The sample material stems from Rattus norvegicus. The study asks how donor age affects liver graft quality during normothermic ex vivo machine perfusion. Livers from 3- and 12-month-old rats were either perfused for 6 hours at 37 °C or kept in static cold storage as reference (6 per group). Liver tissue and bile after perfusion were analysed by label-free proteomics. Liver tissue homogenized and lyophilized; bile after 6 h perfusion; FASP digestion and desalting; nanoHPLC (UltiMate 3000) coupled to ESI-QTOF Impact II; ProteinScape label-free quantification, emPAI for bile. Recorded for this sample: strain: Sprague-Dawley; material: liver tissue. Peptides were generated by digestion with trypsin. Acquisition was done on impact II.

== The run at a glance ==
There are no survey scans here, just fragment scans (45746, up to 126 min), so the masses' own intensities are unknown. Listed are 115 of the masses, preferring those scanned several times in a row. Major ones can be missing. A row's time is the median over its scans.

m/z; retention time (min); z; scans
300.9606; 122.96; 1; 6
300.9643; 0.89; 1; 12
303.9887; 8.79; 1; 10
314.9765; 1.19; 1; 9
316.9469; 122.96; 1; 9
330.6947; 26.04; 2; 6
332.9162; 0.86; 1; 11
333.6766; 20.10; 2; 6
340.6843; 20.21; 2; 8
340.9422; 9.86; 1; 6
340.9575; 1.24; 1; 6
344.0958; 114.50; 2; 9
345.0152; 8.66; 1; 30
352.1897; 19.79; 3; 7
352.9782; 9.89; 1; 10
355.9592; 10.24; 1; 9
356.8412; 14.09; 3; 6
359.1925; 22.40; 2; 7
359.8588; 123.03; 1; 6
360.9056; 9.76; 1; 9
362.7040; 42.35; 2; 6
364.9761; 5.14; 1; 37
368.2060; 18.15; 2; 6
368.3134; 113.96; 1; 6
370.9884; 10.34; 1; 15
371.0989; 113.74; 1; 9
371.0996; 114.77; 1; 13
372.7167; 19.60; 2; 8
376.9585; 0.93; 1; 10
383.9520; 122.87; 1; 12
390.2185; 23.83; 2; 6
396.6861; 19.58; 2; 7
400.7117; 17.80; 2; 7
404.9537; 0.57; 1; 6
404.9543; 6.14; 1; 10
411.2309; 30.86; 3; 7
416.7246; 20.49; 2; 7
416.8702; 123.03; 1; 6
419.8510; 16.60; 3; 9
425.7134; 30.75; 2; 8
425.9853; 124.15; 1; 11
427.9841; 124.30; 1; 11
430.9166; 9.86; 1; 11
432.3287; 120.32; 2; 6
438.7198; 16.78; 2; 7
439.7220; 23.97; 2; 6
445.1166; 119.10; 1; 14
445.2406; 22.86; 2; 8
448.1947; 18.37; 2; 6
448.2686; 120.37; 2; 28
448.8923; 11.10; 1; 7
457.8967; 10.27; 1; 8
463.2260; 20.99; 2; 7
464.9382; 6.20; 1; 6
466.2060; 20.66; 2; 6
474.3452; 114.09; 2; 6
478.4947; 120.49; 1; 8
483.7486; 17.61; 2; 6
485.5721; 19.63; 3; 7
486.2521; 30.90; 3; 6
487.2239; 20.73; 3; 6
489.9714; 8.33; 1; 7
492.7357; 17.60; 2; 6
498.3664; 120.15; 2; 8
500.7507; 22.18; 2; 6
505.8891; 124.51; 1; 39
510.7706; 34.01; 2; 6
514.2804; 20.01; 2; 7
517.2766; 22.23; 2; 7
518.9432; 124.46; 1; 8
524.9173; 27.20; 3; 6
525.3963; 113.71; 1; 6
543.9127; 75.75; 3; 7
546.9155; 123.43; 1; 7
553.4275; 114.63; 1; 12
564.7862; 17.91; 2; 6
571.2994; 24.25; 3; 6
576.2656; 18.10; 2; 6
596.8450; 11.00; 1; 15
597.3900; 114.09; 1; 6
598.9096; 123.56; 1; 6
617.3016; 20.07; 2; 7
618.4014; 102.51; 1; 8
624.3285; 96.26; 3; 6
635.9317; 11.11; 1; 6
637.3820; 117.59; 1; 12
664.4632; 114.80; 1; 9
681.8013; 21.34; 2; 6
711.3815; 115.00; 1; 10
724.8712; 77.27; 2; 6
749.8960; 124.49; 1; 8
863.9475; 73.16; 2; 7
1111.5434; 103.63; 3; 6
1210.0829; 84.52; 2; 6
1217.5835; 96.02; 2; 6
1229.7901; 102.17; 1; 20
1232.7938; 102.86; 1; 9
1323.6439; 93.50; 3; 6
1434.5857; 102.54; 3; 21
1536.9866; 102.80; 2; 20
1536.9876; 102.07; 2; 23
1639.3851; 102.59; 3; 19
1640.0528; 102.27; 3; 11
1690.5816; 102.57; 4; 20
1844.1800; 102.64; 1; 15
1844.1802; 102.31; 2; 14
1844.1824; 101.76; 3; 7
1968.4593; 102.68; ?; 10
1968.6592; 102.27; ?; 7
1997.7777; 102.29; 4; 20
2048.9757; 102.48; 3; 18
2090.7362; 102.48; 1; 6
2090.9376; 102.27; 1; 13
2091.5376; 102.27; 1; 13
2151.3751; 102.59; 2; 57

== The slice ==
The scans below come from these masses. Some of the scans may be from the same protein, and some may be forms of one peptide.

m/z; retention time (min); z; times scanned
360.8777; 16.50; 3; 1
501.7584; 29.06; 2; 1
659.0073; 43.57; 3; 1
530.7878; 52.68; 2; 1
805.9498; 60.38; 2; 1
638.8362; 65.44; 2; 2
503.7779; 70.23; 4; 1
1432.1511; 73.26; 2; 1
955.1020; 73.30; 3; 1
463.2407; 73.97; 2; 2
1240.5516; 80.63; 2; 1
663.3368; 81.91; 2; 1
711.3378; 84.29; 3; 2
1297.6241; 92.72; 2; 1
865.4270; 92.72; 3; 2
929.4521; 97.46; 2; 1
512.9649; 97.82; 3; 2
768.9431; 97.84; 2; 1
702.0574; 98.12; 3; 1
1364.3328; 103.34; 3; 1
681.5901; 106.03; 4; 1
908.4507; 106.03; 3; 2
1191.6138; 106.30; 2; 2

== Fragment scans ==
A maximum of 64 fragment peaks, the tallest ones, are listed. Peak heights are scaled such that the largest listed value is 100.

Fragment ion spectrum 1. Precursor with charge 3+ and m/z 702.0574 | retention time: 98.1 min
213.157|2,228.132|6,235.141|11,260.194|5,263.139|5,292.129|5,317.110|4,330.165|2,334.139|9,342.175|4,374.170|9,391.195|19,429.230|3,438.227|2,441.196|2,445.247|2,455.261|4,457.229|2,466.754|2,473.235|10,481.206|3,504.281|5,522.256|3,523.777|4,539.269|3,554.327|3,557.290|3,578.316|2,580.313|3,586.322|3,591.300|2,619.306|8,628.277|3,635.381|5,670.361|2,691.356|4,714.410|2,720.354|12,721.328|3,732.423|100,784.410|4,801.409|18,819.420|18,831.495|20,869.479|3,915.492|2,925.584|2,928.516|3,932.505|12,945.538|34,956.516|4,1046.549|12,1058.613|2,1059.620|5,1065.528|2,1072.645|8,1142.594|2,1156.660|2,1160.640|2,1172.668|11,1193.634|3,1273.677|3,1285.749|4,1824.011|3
Sequences that fit:
1) VYQIDTVINLNVPFEVIK (99%)
Fragment matches: 213.157 int VI | 228.132 int IN | 235.141 a2 | 260.194 y2 | 263.139 b2 | 292.129 int YQ | 330.165 int IDT | 342.175 int NLN | 374.170 b3-17 | 391.195 b3 | 429.230 int IDTV | 455.261 int INLN | 473.235 int VPFE | 504.281 b4 | 578.316 y10-17(2+) | 586.322 int PFEVI | 619.306 b5 | 635.381 y5 | 714.410 y6-18 | 720.354 b6 | 732.423 y6 | 801.409 b7-18 | 819.420 b7 | 831.495 y7 | 928.516 y8-17 | 932.505 b8 | 945.538 y8 | 1046.549 b9 | 1058.613 y9 | 1142.594 b10-17 | 1172.668 y10 | 1273.677 b11 | 1285.749 y11 | 1824.011 y16-18

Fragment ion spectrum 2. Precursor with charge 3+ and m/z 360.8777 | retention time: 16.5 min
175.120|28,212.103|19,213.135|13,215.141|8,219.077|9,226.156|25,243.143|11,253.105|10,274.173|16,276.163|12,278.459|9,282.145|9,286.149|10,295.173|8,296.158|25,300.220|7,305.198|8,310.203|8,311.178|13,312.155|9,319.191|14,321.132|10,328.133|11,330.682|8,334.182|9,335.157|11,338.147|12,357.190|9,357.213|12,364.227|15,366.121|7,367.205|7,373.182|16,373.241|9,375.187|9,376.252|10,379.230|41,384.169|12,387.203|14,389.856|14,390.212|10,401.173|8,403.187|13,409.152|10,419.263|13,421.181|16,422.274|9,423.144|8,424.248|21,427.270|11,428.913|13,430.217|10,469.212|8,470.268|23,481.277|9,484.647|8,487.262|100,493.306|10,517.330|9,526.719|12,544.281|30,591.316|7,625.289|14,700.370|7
Sequences that fit:
1) KPPTLGPNTR (99%)
Fragment matches: 175.120 y1 | 226.156 b2 | 276.163 y2 | 296.158 int PPT | 305.198 b3-18 | 373.182 y3-17 | 390.212 y3 | 424.248 b4 | 487.262 y4 | 544.281 y5

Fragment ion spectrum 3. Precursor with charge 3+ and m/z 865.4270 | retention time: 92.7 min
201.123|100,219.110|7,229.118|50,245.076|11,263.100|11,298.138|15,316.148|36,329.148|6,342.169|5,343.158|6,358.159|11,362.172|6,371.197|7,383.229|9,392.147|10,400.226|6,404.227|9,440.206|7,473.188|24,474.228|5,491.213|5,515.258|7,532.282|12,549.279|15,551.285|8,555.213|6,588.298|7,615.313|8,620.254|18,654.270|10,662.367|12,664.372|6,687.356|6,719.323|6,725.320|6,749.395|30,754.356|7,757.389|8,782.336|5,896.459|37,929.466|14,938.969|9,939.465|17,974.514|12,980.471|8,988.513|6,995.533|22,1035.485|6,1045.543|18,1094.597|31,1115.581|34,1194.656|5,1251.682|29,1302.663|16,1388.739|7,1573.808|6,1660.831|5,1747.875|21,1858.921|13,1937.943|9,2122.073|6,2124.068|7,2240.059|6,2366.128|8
Sequences that fit:
1) DIEDFVQSSGEHGVVVFSLGSMVR (90%)
Fragment matches: 201.123 a2 | 229.118 b2 | 245.076 int ED | 263.100 int DF | 358.159 b3 | 362.172 int DFV | 392.147 int EDF | 473.188 b4 | 491.213 int EDFV | 549.279 y5 | 620.254 b5 | 662.367 y6 | 719.323 b6 | 749.395 y7 | 896.459 y8 | 929.466 y18-18(2+) | 995.533 y9 | 1094.597 y10 | 1573.808 y15 | 1660.831 y16 | 1747.875 y17 | 1858.921 y18-17 | 2122.073 y20 | 2366.128 y22

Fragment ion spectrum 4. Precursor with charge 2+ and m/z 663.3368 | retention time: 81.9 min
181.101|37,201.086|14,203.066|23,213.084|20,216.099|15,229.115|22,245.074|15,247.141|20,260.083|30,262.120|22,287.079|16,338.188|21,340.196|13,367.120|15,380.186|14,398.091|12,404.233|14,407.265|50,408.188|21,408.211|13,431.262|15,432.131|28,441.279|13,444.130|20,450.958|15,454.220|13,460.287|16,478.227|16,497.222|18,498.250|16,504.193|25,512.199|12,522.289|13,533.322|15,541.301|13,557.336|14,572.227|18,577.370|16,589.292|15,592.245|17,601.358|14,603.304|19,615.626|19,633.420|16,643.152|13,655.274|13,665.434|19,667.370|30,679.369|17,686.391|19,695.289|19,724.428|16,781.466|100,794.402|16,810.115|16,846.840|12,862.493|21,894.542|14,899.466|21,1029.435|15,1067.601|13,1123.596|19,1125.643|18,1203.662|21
Sequences that fit:
1) SDGGDIGFGIFLK (99%)
Fragment matches: 203.066 b2 | 260.083 b3 | 262.120 int GFG | 407.265 y3 | 431.262 int GIFL | 432.131 b5 | 577.370 y5 | 724.428 y6 | 781.466 y7 | 894.542 y8 | 1123.596 y11

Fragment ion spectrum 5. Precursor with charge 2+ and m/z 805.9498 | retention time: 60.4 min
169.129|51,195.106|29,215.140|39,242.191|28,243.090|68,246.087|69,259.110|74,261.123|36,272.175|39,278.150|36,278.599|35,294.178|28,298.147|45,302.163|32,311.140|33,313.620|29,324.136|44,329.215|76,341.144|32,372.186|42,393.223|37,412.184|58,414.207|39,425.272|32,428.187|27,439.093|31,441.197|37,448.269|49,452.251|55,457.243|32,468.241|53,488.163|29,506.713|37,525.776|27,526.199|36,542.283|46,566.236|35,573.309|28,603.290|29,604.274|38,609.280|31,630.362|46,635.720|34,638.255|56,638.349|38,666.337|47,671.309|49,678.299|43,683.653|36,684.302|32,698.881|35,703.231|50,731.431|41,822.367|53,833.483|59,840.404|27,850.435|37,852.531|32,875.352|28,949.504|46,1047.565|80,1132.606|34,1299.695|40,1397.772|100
Sequences that fit:
1) TLPPAISAEPSVTLSK (90%)
Fragment matches: 215.140 b2 | 294.178 b3-18 | 329.215 y3-18 | 448.269 y4 | 457.243 y9-18(2+) | 698.881 y14(2+) | 731.431 y7 | 1299.695 y13

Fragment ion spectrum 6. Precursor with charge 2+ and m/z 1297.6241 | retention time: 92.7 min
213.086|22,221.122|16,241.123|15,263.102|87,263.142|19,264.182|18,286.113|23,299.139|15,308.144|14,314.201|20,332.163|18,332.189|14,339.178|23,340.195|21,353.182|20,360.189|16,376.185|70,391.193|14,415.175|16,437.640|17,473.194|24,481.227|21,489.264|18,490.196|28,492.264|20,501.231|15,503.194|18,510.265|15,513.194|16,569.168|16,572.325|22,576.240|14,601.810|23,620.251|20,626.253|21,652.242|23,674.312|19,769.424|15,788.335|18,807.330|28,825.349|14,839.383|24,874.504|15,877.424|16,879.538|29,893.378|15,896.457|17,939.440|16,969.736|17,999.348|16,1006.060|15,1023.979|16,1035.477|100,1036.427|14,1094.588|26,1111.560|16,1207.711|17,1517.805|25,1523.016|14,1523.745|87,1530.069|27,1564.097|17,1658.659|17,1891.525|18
Same neutral mass as scan 3, at another charge and at about the same time. Shared peaks include scan 3's b4, b5, y8 and y10.
Sequences that fit:
1) DIEDFVQSSGEHGVVVFSLGSMVR (60%)
2) something unlisted (40%)
Fragment matches: 473.194 b4 | 492.264 y4 | 620.251 b5 | 896.457 y8 | 1094.588 y10

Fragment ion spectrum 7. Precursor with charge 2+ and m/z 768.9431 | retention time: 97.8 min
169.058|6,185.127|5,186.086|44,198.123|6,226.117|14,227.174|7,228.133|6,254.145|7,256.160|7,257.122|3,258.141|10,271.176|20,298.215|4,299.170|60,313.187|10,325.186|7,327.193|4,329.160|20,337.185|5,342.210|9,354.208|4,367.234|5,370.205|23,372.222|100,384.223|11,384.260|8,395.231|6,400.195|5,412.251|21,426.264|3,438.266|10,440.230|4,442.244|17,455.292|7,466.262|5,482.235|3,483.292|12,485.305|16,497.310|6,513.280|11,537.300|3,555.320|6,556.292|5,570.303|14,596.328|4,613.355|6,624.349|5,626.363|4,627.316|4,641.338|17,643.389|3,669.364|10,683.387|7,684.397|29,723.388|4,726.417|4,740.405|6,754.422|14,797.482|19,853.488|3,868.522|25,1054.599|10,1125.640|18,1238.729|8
Sequences that fit:
1) ANIIAWALAQIPQK (99%)
Fragment matches: 169.058 b2-17 | 185.127 int IA | 186.086 b2 | 198.123 int PQ-28 | 226.117 int PQ | 227.174 int II | 228.133 int NI | 258.141 y2-17 | 271.176 a3 | 299.170 b3 | 313.187 int LAQ | 329.160 int AWA | 372.222 y3 | 384.223 int ALAQ | 384.260 a4 | 395.231 b4-17 | 412.251 b4 | 442.244 int IAWA | 455.292 a5 | 466.262 b5-17 | 483.292 b5 | 485.305 y4 | 669.364 b6 | 684.397 y6 | 740.405 b7 | 797.482 y7 | 853.488 b8 | 868.522 y8 | 1054.599 y9 | 1125.640 y10 | 1238.729 y11

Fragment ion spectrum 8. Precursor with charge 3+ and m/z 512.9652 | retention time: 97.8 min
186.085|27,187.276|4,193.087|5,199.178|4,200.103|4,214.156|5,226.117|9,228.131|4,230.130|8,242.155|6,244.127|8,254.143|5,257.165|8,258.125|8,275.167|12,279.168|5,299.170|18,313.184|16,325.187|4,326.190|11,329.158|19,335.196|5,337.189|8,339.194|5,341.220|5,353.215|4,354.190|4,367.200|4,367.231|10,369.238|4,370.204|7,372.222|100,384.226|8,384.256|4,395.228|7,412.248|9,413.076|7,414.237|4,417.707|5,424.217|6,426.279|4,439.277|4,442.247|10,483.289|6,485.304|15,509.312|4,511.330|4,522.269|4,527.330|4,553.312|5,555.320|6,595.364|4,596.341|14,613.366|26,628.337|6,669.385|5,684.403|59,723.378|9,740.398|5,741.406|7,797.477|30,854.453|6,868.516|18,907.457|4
Same neutral mass as scan 7, at another charge and at about the same time. Shared peaks include scan 7's b4, b5, b7, y3, y4, y6, y7 and y8.
Sequences that fit:
1) ANIIAWALAQIPQK (99%)
Fragment matches: 186.085 b2 | 226.117 int PQ | 228.131 int NI | 275.167 y2 | 299.170 b3 | 313.184 int LAQ | 329.158 int AWA | 372.222 y3 | 384.256 a4 | 395.228 b4-17 | 412.248 b4 | 483.289 b5 | 485.304 y4 | 596.341 y5-17 | 613.366 y5 | 684.403 y6 | 723.378 b7-17 | 740.398 b7 | 797.477 y7 | 868.516 y8

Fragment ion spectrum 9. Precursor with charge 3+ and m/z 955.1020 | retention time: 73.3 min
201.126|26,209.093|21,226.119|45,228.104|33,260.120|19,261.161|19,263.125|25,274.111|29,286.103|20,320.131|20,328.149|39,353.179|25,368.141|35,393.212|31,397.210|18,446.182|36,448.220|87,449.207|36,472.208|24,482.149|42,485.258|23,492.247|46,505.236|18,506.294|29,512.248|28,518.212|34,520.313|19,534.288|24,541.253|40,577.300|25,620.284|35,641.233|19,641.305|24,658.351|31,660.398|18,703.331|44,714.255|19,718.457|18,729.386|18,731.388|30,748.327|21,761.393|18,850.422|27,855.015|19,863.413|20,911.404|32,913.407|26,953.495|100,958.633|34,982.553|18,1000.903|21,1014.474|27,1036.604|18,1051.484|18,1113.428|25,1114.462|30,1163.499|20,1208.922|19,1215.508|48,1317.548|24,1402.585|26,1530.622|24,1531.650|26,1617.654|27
Sequences that fit:
1) SIFSGIGSTAEPVSQSTTSDYQWDGSR (90%)
Fragment matches: 201.126 b2 | 209.093 y4-17(2+) | 492.247 b5 | 620.284 y5 | 748.327 y6 | 850.422 b9 | 911.404 y7 | 1402.585 y12 | 1530.622 y13 | 1617.654 y14

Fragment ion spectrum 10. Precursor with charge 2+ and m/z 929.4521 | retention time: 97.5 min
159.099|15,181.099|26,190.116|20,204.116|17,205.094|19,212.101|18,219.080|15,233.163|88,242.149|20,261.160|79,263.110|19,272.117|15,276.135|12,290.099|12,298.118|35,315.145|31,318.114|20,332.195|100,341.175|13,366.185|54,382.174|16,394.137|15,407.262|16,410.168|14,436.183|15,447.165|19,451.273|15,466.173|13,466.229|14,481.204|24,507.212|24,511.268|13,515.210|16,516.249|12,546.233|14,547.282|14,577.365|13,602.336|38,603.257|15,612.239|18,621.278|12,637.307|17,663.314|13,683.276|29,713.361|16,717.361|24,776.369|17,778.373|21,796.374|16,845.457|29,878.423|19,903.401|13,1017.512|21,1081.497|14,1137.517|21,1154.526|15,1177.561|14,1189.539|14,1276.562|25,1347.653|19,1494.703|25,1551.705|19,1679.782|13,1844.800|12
Sequences that fit:
1) WQFASDGGDIGFGIFLK (60%)
2) something unlisted (40%)
Fragment matches: 298.118 b2-17 | 315.145 b2 | 407.262 y3 | 577.365 y5 | 603.257 b5-17

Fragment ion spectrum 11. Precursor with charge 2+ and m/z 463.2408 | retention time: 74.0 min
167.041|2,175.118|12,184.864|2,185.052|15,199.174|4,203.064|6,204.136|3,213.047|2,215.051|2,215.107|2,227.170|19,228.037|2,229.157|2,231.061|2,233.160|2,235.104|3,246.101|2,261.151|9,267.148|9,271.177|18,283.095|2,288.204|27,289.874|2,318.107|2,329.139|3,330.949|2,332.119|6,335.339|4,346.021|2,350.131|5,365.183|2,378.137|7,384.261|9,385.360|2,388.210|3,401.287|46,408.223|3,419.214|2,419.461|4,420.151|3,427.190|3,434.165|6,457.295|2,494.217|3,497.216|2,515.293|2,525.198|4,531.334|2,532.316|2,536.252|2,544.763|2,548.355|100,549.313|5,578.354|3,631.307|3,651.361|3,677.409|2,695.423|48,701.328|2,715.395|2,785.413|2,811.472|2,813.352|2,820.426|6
Sequences that fit:
1) DDFFLLR (99%)
Fragment matches: 175.118 y1 | 203.064 a2 | 213.047 b2-18 | 231.061 b2 | 271.177 y2-17 | 288.204 y2 | 350.131 a3 | 384.261 y3-17 | 401.287 y3 | 525.198 b4 | 531.334 y4-17 | 548.355 y4 | 695.423 y5

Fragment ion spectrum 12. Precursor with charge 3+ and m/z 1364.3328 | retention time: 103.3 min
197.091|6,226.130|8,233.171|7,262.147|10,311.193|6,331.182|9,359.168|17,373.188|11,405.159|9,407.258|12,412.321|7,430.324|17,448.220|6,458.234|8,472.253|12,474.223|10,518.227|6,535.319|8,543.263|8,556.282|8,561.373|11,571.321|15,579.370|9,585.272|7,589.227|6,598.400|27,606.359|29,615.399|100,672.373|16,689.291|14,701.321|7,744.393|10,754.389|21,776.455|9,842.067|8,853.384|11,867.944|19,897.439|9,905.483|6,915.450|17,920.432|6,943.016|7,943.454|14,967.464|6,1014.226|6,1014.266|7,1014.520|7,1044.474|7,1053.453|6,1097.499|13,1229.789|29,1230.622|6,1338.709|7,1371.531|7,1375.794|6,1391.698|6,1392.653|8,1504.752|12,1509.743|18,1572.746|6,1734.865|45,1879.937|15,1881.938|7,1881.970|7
Sequences that fit:
1) NPFLVTNEVVDYISGGGFSNVFPQPSYQEEAVAQFLK (90%)
Fragment matches: 331.182 a3 | 359.168 b3 | 407.258 y3 | 448.220 int FSNV | 458.234 int NVFP | 472.253 b4 | 535.319 y4 | 571.321 b5 | 606.359 y5 | 672.373 b6 | 701.321 int PQPSYQ | 776.455 y7 | 867.944 y15(2+) | 897.439 b8-18 | 915.450 b8 | 1014.520 b9 | 1391.698 b12 | 1504.752 b13 | 1509.743 y13 | 1734.865 y15 | 1881.938 y16

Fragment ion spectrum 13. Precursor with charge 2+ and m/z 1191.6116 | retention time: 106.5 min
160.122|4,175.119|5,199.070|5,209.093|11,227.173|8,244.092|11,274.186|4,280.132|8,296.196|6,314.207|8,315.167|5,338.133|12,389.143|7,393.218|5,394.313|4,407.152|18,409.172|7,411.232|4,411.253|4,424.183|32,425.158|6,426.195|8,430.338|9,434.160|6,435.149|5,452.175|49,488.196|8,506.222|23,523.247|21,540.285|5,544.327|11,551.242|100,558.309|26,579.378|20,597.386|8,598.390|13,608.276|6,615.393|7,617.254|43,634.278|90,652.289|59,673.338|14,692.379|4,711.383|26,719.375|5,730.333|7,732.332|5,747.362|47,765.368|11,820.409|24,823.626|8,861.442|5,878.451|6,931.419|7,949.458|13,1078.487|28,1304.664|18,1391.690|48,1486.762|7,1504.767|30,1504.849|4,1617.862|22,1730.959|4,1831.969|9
Sequences that fit:
1) (-17.03)-QPENVTLLLSLLEEFDFHVR (99%)
Fragment matches: 175.119 y1 | 209.093 b2 | 227.173 int LL | 244.092 int EN | 274.186 y2 | 296.196 int VTL-18 | 314.207 int VTL | 315.167 int NVT | 338.133 b3 | 411.253 y3 | 424.183 a4 | 434.160 b4-18 | 435.149 b4-17 | 452.175 b4 | 523.247 a5 | 551.242 b5 | 558.309 y4 | 634.278 b6-18 | 652.289 b6 | 673.338 y5 | 747.362 b7-18 | 765.368 b7 | 820.409 y6 | 861.442 b8-17 | 878.451 b8 | 949.458 y7 | 1078.487 y8 | 1304.664 y10 | 1391.690 y11 | 1486.762 y12-18 | 1504.767 y12 | 1617.862 y13 | 1730.959 y14 | 1831.969 y15

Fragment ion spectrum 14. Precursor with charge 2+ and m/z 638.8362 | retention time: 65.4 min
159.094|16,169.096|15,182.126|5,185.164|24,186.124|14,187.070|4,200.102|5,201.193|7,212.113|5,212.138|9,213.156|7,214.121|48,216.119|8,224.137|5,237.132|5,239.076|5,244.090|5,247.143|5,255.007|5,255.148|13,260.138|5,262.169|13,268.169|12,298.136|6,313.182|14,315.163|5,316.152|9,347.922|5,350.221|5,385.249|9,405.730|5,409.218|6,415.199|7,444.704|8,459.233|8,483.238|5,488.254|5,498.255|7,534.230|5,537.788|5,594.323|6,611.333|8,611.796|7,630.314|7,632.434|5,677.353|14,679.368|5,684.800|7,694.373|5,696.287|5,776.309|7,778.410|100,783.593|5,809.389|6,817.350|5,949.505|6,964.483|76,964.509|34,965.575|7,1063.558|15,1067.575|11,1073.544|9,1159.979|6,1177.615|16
Sequences that fit:
1) VNVWTYELPR (99%)
Fragment matches: 159.094 W immonium | 186.124 a2 | 214.121 b2 | 255.148 y2-17 | 313.182 b3 | 385.249 y3 | 630.314 p-17(2+) | 677.353 y5 | 778.410 y6 | 964.483 y7 | 1063.558 y8 | 1177.615 y9

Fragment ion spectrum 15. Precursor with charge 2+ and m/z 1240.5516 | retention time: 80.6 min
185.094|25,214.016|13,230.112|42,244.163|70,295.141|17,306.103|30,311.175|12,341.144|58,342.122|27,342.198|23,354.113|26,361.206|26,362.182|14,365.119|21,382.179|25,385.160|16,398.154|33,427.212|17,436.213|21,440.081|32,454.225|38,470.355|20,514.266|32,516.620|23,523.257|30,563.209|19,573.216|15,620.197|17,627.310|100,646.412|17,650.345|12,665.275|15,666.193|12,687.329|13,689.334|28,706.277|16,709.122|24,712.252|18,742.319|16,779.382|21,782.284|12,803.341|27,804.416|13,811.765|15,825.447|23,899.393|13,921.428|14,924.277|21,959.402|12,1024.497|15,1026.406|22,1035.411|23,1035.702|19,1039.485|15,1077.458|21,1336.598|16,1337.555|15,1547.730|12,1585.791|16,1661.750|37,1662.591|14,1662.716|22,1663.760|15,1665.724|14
Sequences that fit:
1) FMSPDQLPVEFGGTMTDPDGNPK (60%)
2) something unlisted (40%)
Fragment matches: 244.163 y2 | 627.310 y6 | 706.277 b6 | 899.393 b8-17 | 1336.598 y13 | 1661.750 y16

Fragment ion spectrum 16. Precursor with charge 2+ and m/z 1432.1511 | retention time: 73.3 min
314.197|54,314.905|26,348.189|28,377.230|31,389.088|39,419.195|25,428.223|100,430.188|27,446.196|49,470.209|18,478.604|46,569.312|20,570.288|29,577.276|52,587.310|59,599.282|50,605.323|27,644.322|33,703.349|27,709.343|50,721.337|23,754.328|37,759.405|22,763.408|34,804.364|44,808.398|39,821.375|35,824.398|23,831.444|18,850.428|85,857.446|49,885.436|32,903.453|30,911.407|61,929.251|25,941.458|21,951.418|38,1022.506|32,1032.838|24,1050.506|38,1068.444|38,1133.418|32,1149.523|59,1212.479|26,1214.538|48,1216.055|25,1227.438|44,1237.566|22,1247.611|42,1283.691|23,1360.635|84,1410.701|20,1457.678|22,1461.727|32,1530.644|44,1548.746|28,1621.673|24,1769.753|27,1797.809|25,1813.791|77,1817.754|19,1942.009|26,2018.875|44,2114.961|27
Same neutral mass as scan 9, in a different charge state and at about the same time. Recurring here: scan 9's b9, y7 and y13.
Sequences that fit:
1) SIFSGIGSTAEPVSQSTTSDYQWDGSR (90%)
Fragment matches: 348.189 b3 | 587.310 b6-18 | 605.323 b6 | 850.428 b9 | 903.453 b10-18 | 911.407 y7 | 1022.506 a11 | 1050.506 b11 | 1461.727 b15 | 1530.644 y13 | 1548.746 b16 | 1813.791 y16

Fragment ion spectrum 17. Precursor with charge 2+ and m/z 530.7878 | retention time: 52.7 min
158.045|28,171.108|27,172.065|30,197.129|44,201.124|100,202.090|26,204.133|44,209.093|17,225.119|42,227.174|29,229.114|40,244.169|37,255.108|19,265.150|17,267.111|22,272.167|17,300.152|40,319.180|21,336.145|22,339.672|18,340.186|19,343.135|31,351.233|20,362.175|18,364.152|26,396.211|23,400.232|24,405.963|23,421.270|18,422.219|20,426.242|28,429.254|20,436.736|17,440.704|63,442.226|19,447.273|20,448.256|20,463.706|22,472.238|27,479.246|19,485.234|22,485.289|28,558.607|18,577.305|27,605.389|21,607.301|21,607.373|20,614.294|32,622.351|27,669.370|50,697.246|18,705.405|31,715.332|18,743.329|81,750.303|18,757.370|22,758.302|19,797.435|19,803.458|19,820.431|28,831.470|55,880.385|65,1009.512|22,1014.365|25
Sequences that fit:
1) PTTLAEIMGK (30%)
2) something unlisted (70%)
Fragment matches: 204.133 y2 | 300.152 b3 | 448.256 y4 | 577.305 y5

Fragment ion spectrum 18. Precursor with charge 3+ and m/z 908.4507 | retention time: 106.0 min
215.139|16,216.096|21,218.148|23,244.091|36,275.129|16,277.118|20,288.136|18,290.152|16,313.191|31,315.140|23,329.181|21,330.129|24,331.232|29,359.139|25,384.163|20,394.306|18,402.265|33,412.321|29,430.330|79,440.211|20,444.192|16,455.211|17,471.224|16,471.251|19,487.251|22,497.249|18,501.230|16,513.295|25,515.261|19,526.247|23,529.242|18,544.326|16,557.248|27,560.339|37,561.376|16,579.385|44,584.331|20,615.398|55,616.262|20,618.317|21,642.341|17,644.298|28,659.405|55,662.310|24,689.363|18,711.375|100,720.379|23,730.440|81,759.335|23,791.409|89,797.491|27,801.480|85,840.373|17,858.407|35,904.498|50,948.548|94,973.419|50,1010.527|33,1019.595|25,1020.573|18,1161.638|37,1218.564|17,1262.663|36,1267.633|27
Sequences that fit:
1) AGWSLEDVDVFEINEAFAAVSAAIAK (99%)
Fragment matches: 218.148 y2 | 315.140 b3 | 329.181 int AAVS | 330.129 int DVD | 331.232 y3 | 384.163 b4-18 | 402.265 y4 | 497.249 b5-18 | 515.261 b5 | 560.339 y6 | 644.298 b6 | 659.405 y7 | 730.440 y8 | 759.335 b7 | 801.480 y9 | 840.373 b8-18 | 858.407 b8 | 948.548 y10 | 973.419 b9 | 1019.595 y11 | 1262.663 y13

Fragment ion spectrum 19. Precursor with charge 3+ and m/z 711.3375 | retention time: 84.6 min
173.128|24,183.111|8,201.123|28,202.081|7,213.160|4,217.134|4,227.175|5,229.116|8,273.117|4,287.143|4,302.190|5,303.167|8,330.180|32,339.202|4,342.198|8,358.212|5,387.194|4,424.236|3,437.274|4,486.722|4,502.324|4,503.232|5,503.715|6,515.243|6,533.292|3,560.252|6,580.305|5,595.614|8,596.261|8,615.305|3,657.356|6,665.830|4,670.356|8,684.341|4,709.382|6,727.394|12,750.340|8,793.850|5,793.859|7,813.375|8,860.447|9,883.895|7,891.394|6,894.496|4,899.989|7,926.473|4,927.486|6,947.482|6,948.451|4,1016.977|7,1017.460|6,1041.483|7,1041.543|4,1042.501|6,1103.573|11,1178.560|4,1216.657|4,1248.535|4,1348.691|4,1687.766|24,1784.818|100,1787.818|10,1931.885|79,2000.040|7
Sequences that fit:
1) VTFPTSFSSHDLENFFTR (99%)
Fragment matches: 173.128 a2 | 183.111 b2-18 | 201.123 b2 | 229.116 int DL | 330.180 b3-18 | 595.614 y15(3+) | 615.305 b6-18 | 684.341 y5 | 750.340 y12(2+) | 793.859 y13(2+) | 813.375 y6 | 883.895 y15-18(2+) | 926.473 y7 | 1016.977 y17(2+) | 1041.483 y8 | 1178.560 y9 | 1687.766 y14 | 1784.818 y15 | 1931.885 y16

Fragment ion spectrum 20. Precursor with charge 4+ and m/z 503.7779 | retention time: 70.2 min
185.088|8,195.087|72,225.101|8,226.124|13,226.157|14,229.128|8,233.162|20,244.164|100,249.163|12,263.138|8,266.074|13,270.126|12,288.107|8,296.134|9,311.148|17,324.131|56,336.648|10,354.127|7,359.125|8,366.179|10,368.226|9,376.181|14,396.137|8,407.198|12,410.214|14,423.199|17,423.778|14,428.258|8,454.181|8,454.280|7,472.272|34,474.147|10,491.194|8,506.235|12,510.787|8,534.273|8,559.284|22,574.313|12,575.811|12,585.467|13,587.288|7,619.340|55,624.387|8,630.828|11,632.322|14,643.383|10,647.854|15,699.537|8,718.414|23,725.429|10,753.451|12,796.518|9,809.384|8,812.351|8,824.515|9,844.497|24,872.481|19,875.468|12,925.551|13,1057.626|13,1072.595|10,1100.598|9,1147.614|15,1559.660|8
Sequences that fit:
1) GHEVTVLRPSAFVFLDPK (90%)
Fragment matches: 195.087 b2 | 226.157 y2-18 | 244.164 y2 | 296.134 a3 | 324.131 b3 | 366.179 int HEV | 423.199 b4 | 454.280 int LRPS | 472.272 y4 | 506.235 b5-18 | 574.313 b11(2+) | 619.340 y5 | 647.854 b12(2+) | 718.414 y6 | 875.468 b8-17 | 1147.614 b11

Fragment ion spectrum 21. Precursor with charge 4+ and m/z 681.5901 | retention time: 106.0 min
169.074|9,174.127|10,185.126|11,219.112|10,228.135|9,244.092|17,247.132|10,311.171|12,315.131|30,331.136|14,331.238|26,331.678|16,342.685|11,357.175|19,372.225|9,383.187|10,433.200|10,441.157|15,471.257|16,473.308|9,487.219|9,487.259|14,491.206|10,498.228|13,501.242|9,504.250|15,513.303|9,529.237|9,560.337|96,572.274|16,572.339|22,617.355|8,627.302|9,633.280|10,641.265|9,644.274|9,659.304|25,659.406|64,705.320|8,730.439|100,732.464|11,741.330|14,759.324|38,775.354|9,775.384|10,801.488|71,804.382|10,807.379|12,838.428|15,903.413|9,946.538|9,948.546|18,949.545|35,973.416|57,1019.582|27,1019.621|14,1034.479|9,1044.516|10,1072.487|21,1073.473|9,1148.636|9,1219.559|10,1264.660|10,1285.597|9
Same neutral mass as scan 18, in a different charge state and at about the same time. The peaks in common include scan 18's b9, y3, y6, y7, y8, y9, y10 and y11.
Sequences that fit:
1) AGWSLEDVDVFEINEAFAAVSAAIAK (99%)
Fragment matches: 185.126 int AI | 219.112 int AF | 228.135 int IN | 244.092 int NE | 315.131 int NEA | 331.136 int GWS | 331.238 y3 | 357.175 int EIN | 473.308 y5 | 560.337 y6 | 659.406 y7 | 730.439 y8 | 741.330 b7-18 | 759.324 b7 | 801.488 y9 | 948.546 y10 | 973.416 b9 | 1019.582 y11 | 1072.487 b10 | 1148.636 y12 | 1219.559 b11

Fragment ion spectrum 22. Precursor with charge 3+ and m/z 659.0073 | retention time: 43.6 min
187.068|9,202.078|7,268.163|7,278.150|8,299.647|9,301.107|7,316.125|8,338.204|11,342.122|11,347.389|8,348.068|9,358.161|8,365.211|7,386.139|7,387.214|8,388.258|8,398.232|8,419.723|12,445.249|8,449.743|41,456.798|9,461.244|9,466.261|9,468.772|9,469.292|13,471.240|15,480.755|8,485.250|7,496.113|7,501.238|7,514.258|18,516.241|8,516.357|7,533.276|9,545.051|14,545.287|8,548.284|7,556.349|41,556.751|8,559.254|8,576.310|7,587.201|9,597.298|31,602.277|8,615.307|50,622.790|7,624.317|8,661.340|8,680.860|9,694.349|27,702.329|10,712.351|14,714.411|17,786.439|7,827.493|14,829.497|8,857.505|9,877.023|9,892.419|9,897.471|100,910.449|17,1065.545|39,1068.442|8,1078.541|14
Sequences that fit:
1) REEVTPPTPAPEDPAQLK (90%)
Fragment matches: 299.647 b5-17(2+) | 388.258 y3 | 514.258 b4 | 533.276 y10(2+) | 556.349 y5 | 597.298 b5-18 | 615.307 b5 | 680.860 y13(2+) | 694.349 b6-18 | 712.351 b6 | 897.471 y8 | 910.449 b8 | 1065.545 y10 | 1078.541 b10

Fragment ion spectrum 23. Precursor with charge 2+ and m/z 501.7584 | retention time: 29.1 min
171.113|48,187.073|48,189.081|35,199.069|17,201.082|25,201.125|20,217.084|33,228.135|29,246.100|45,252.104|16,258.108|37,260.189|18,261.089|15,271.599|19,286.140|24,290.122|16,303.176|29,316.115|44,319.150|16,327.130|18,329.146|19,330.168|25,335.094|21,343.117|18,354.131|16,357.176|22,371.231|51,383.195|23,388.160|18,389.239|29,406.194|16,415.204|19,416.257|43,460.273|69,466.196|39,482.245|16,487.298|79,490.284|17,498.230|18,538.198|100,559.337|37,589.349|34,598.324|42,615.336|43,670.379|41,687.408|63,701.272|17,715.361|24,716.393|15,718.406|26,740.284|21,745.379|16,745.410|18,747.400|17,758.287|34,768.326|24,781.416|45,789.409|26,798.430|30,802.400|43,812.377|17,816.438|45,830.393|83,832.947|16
Sequences that fit:
1) DAEQVAELK (99%)
Fragment matches: 187.073 b2 | 316.115 b3 | 329.146 int AEQ | 357.176 int EQV | 371.231 y3-18 | 389.239 y3 | 460.273 y4 | 559.337 y5 | 670.379 y6-17 | 687.408 y6 | 798.430 y7-18 | 816.438 y7

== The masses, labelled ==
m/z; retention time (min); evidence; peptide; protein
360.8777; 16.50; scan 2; KPPTLGPNTR; Ugt2b15
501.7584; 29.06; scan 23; DAEQVAELK; Uso1
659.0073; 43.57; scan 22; REEVTPPTPAPEDPAQLK; Mtdh
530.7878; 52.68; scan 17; PTTLAEIMGK (only a guess); Ugt2b15, if the peptide is right
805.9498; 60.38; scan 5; TLPPAISAEPSVTLSK; Mtdh
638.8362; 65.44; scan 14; VNVWTYELPR; Ugt2b15
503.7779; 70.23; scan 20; GHEVTVLRPSAFVFLDPK; Ugt2b15
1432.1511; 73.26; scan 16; SIFSGIGSTAEPVSQSTTSDYQWDGSR; Mtdh
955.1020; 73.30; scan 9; SIFSGIGSTAEPVSQSTTSDYQWDGSR; Mtdh
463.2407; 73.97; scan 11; DDFFLLR; Sec14l4
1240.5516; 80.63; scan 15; FMSPDQLPVEFGGTMTDPDGNPK (uncertain); Sec14l4, if the peptide is right
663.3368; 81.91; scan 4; SDGGDIGFGIFLK; Sec14l4
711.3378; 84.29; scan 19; VTFPTSFSSHDLENFFTR; Ugt2b15
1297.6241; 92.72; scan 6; DIEDFVQSSGEHGVVVFSLGSMVR (uncertain); Ugt2b15, if the peptide is right
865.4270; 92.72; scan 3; DIEDFVQSSGEHGVVVFSLGSMVR; Ugt2b15
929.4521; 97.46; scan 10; WQFASDGGDIGFGIFLK (uncertain); Sec14l4, if the peptide is right
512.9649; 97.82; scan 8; ANIIAWALAQIPQK; Ugt2b15
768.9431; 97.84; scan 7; ANIIAWALAQIPQK; Ugt2b15
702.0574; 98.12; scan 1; VYQIDTVINLNVPFEVIK; Ak3
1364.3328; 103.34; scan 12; NPFLVTNEVVDYISGGGFSNVFPQPSYQEEAVAQFLK; Tpp1
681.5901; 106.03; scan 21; AGWSLEDVDVFEINEAFAAVSAAIAK; Acat2
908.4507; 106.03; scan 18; AGWSLEDVDVFEINEAFAAVSAAIAK; Acat2
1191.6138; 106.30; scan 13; (-17.03)-QPENVTLLLSLLEEFDFHVR; Uso1

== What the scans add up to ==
- Scans 2, 3, 7, 8, 14, 19 and 20: 6 peptides of UDP-glucuronosyltransferase 2B15 (Ugt2b15, P36511). These scans cover residues 50-67, 75-92, 94-103, 292-315, 322-335 and 344-353 of its 530 residues. Scans 6 and 17 may belong here too.
- Scans 4 and 11: 2 peptides of SEC14-like lipid binding 4 (Sec14l4, D3ZUU8). These scans cover residues 34-40 and 309-321 of its 412 residues. Scans 10 and 15 may belong here too.
- Scans 5, 9, 16 and 22: 3 peptides of Protein LYRIC (Mtdh, Q9Z1W6). These scans cover residues 89-106, 343-369 and 510-525 of its 581 residues.
- Scans 13 and 23: 2 peptides of General vesicular transport factor p115 (Uso1, P41542). These scans cover residues 120-139 and 783-791 of its 959 residues.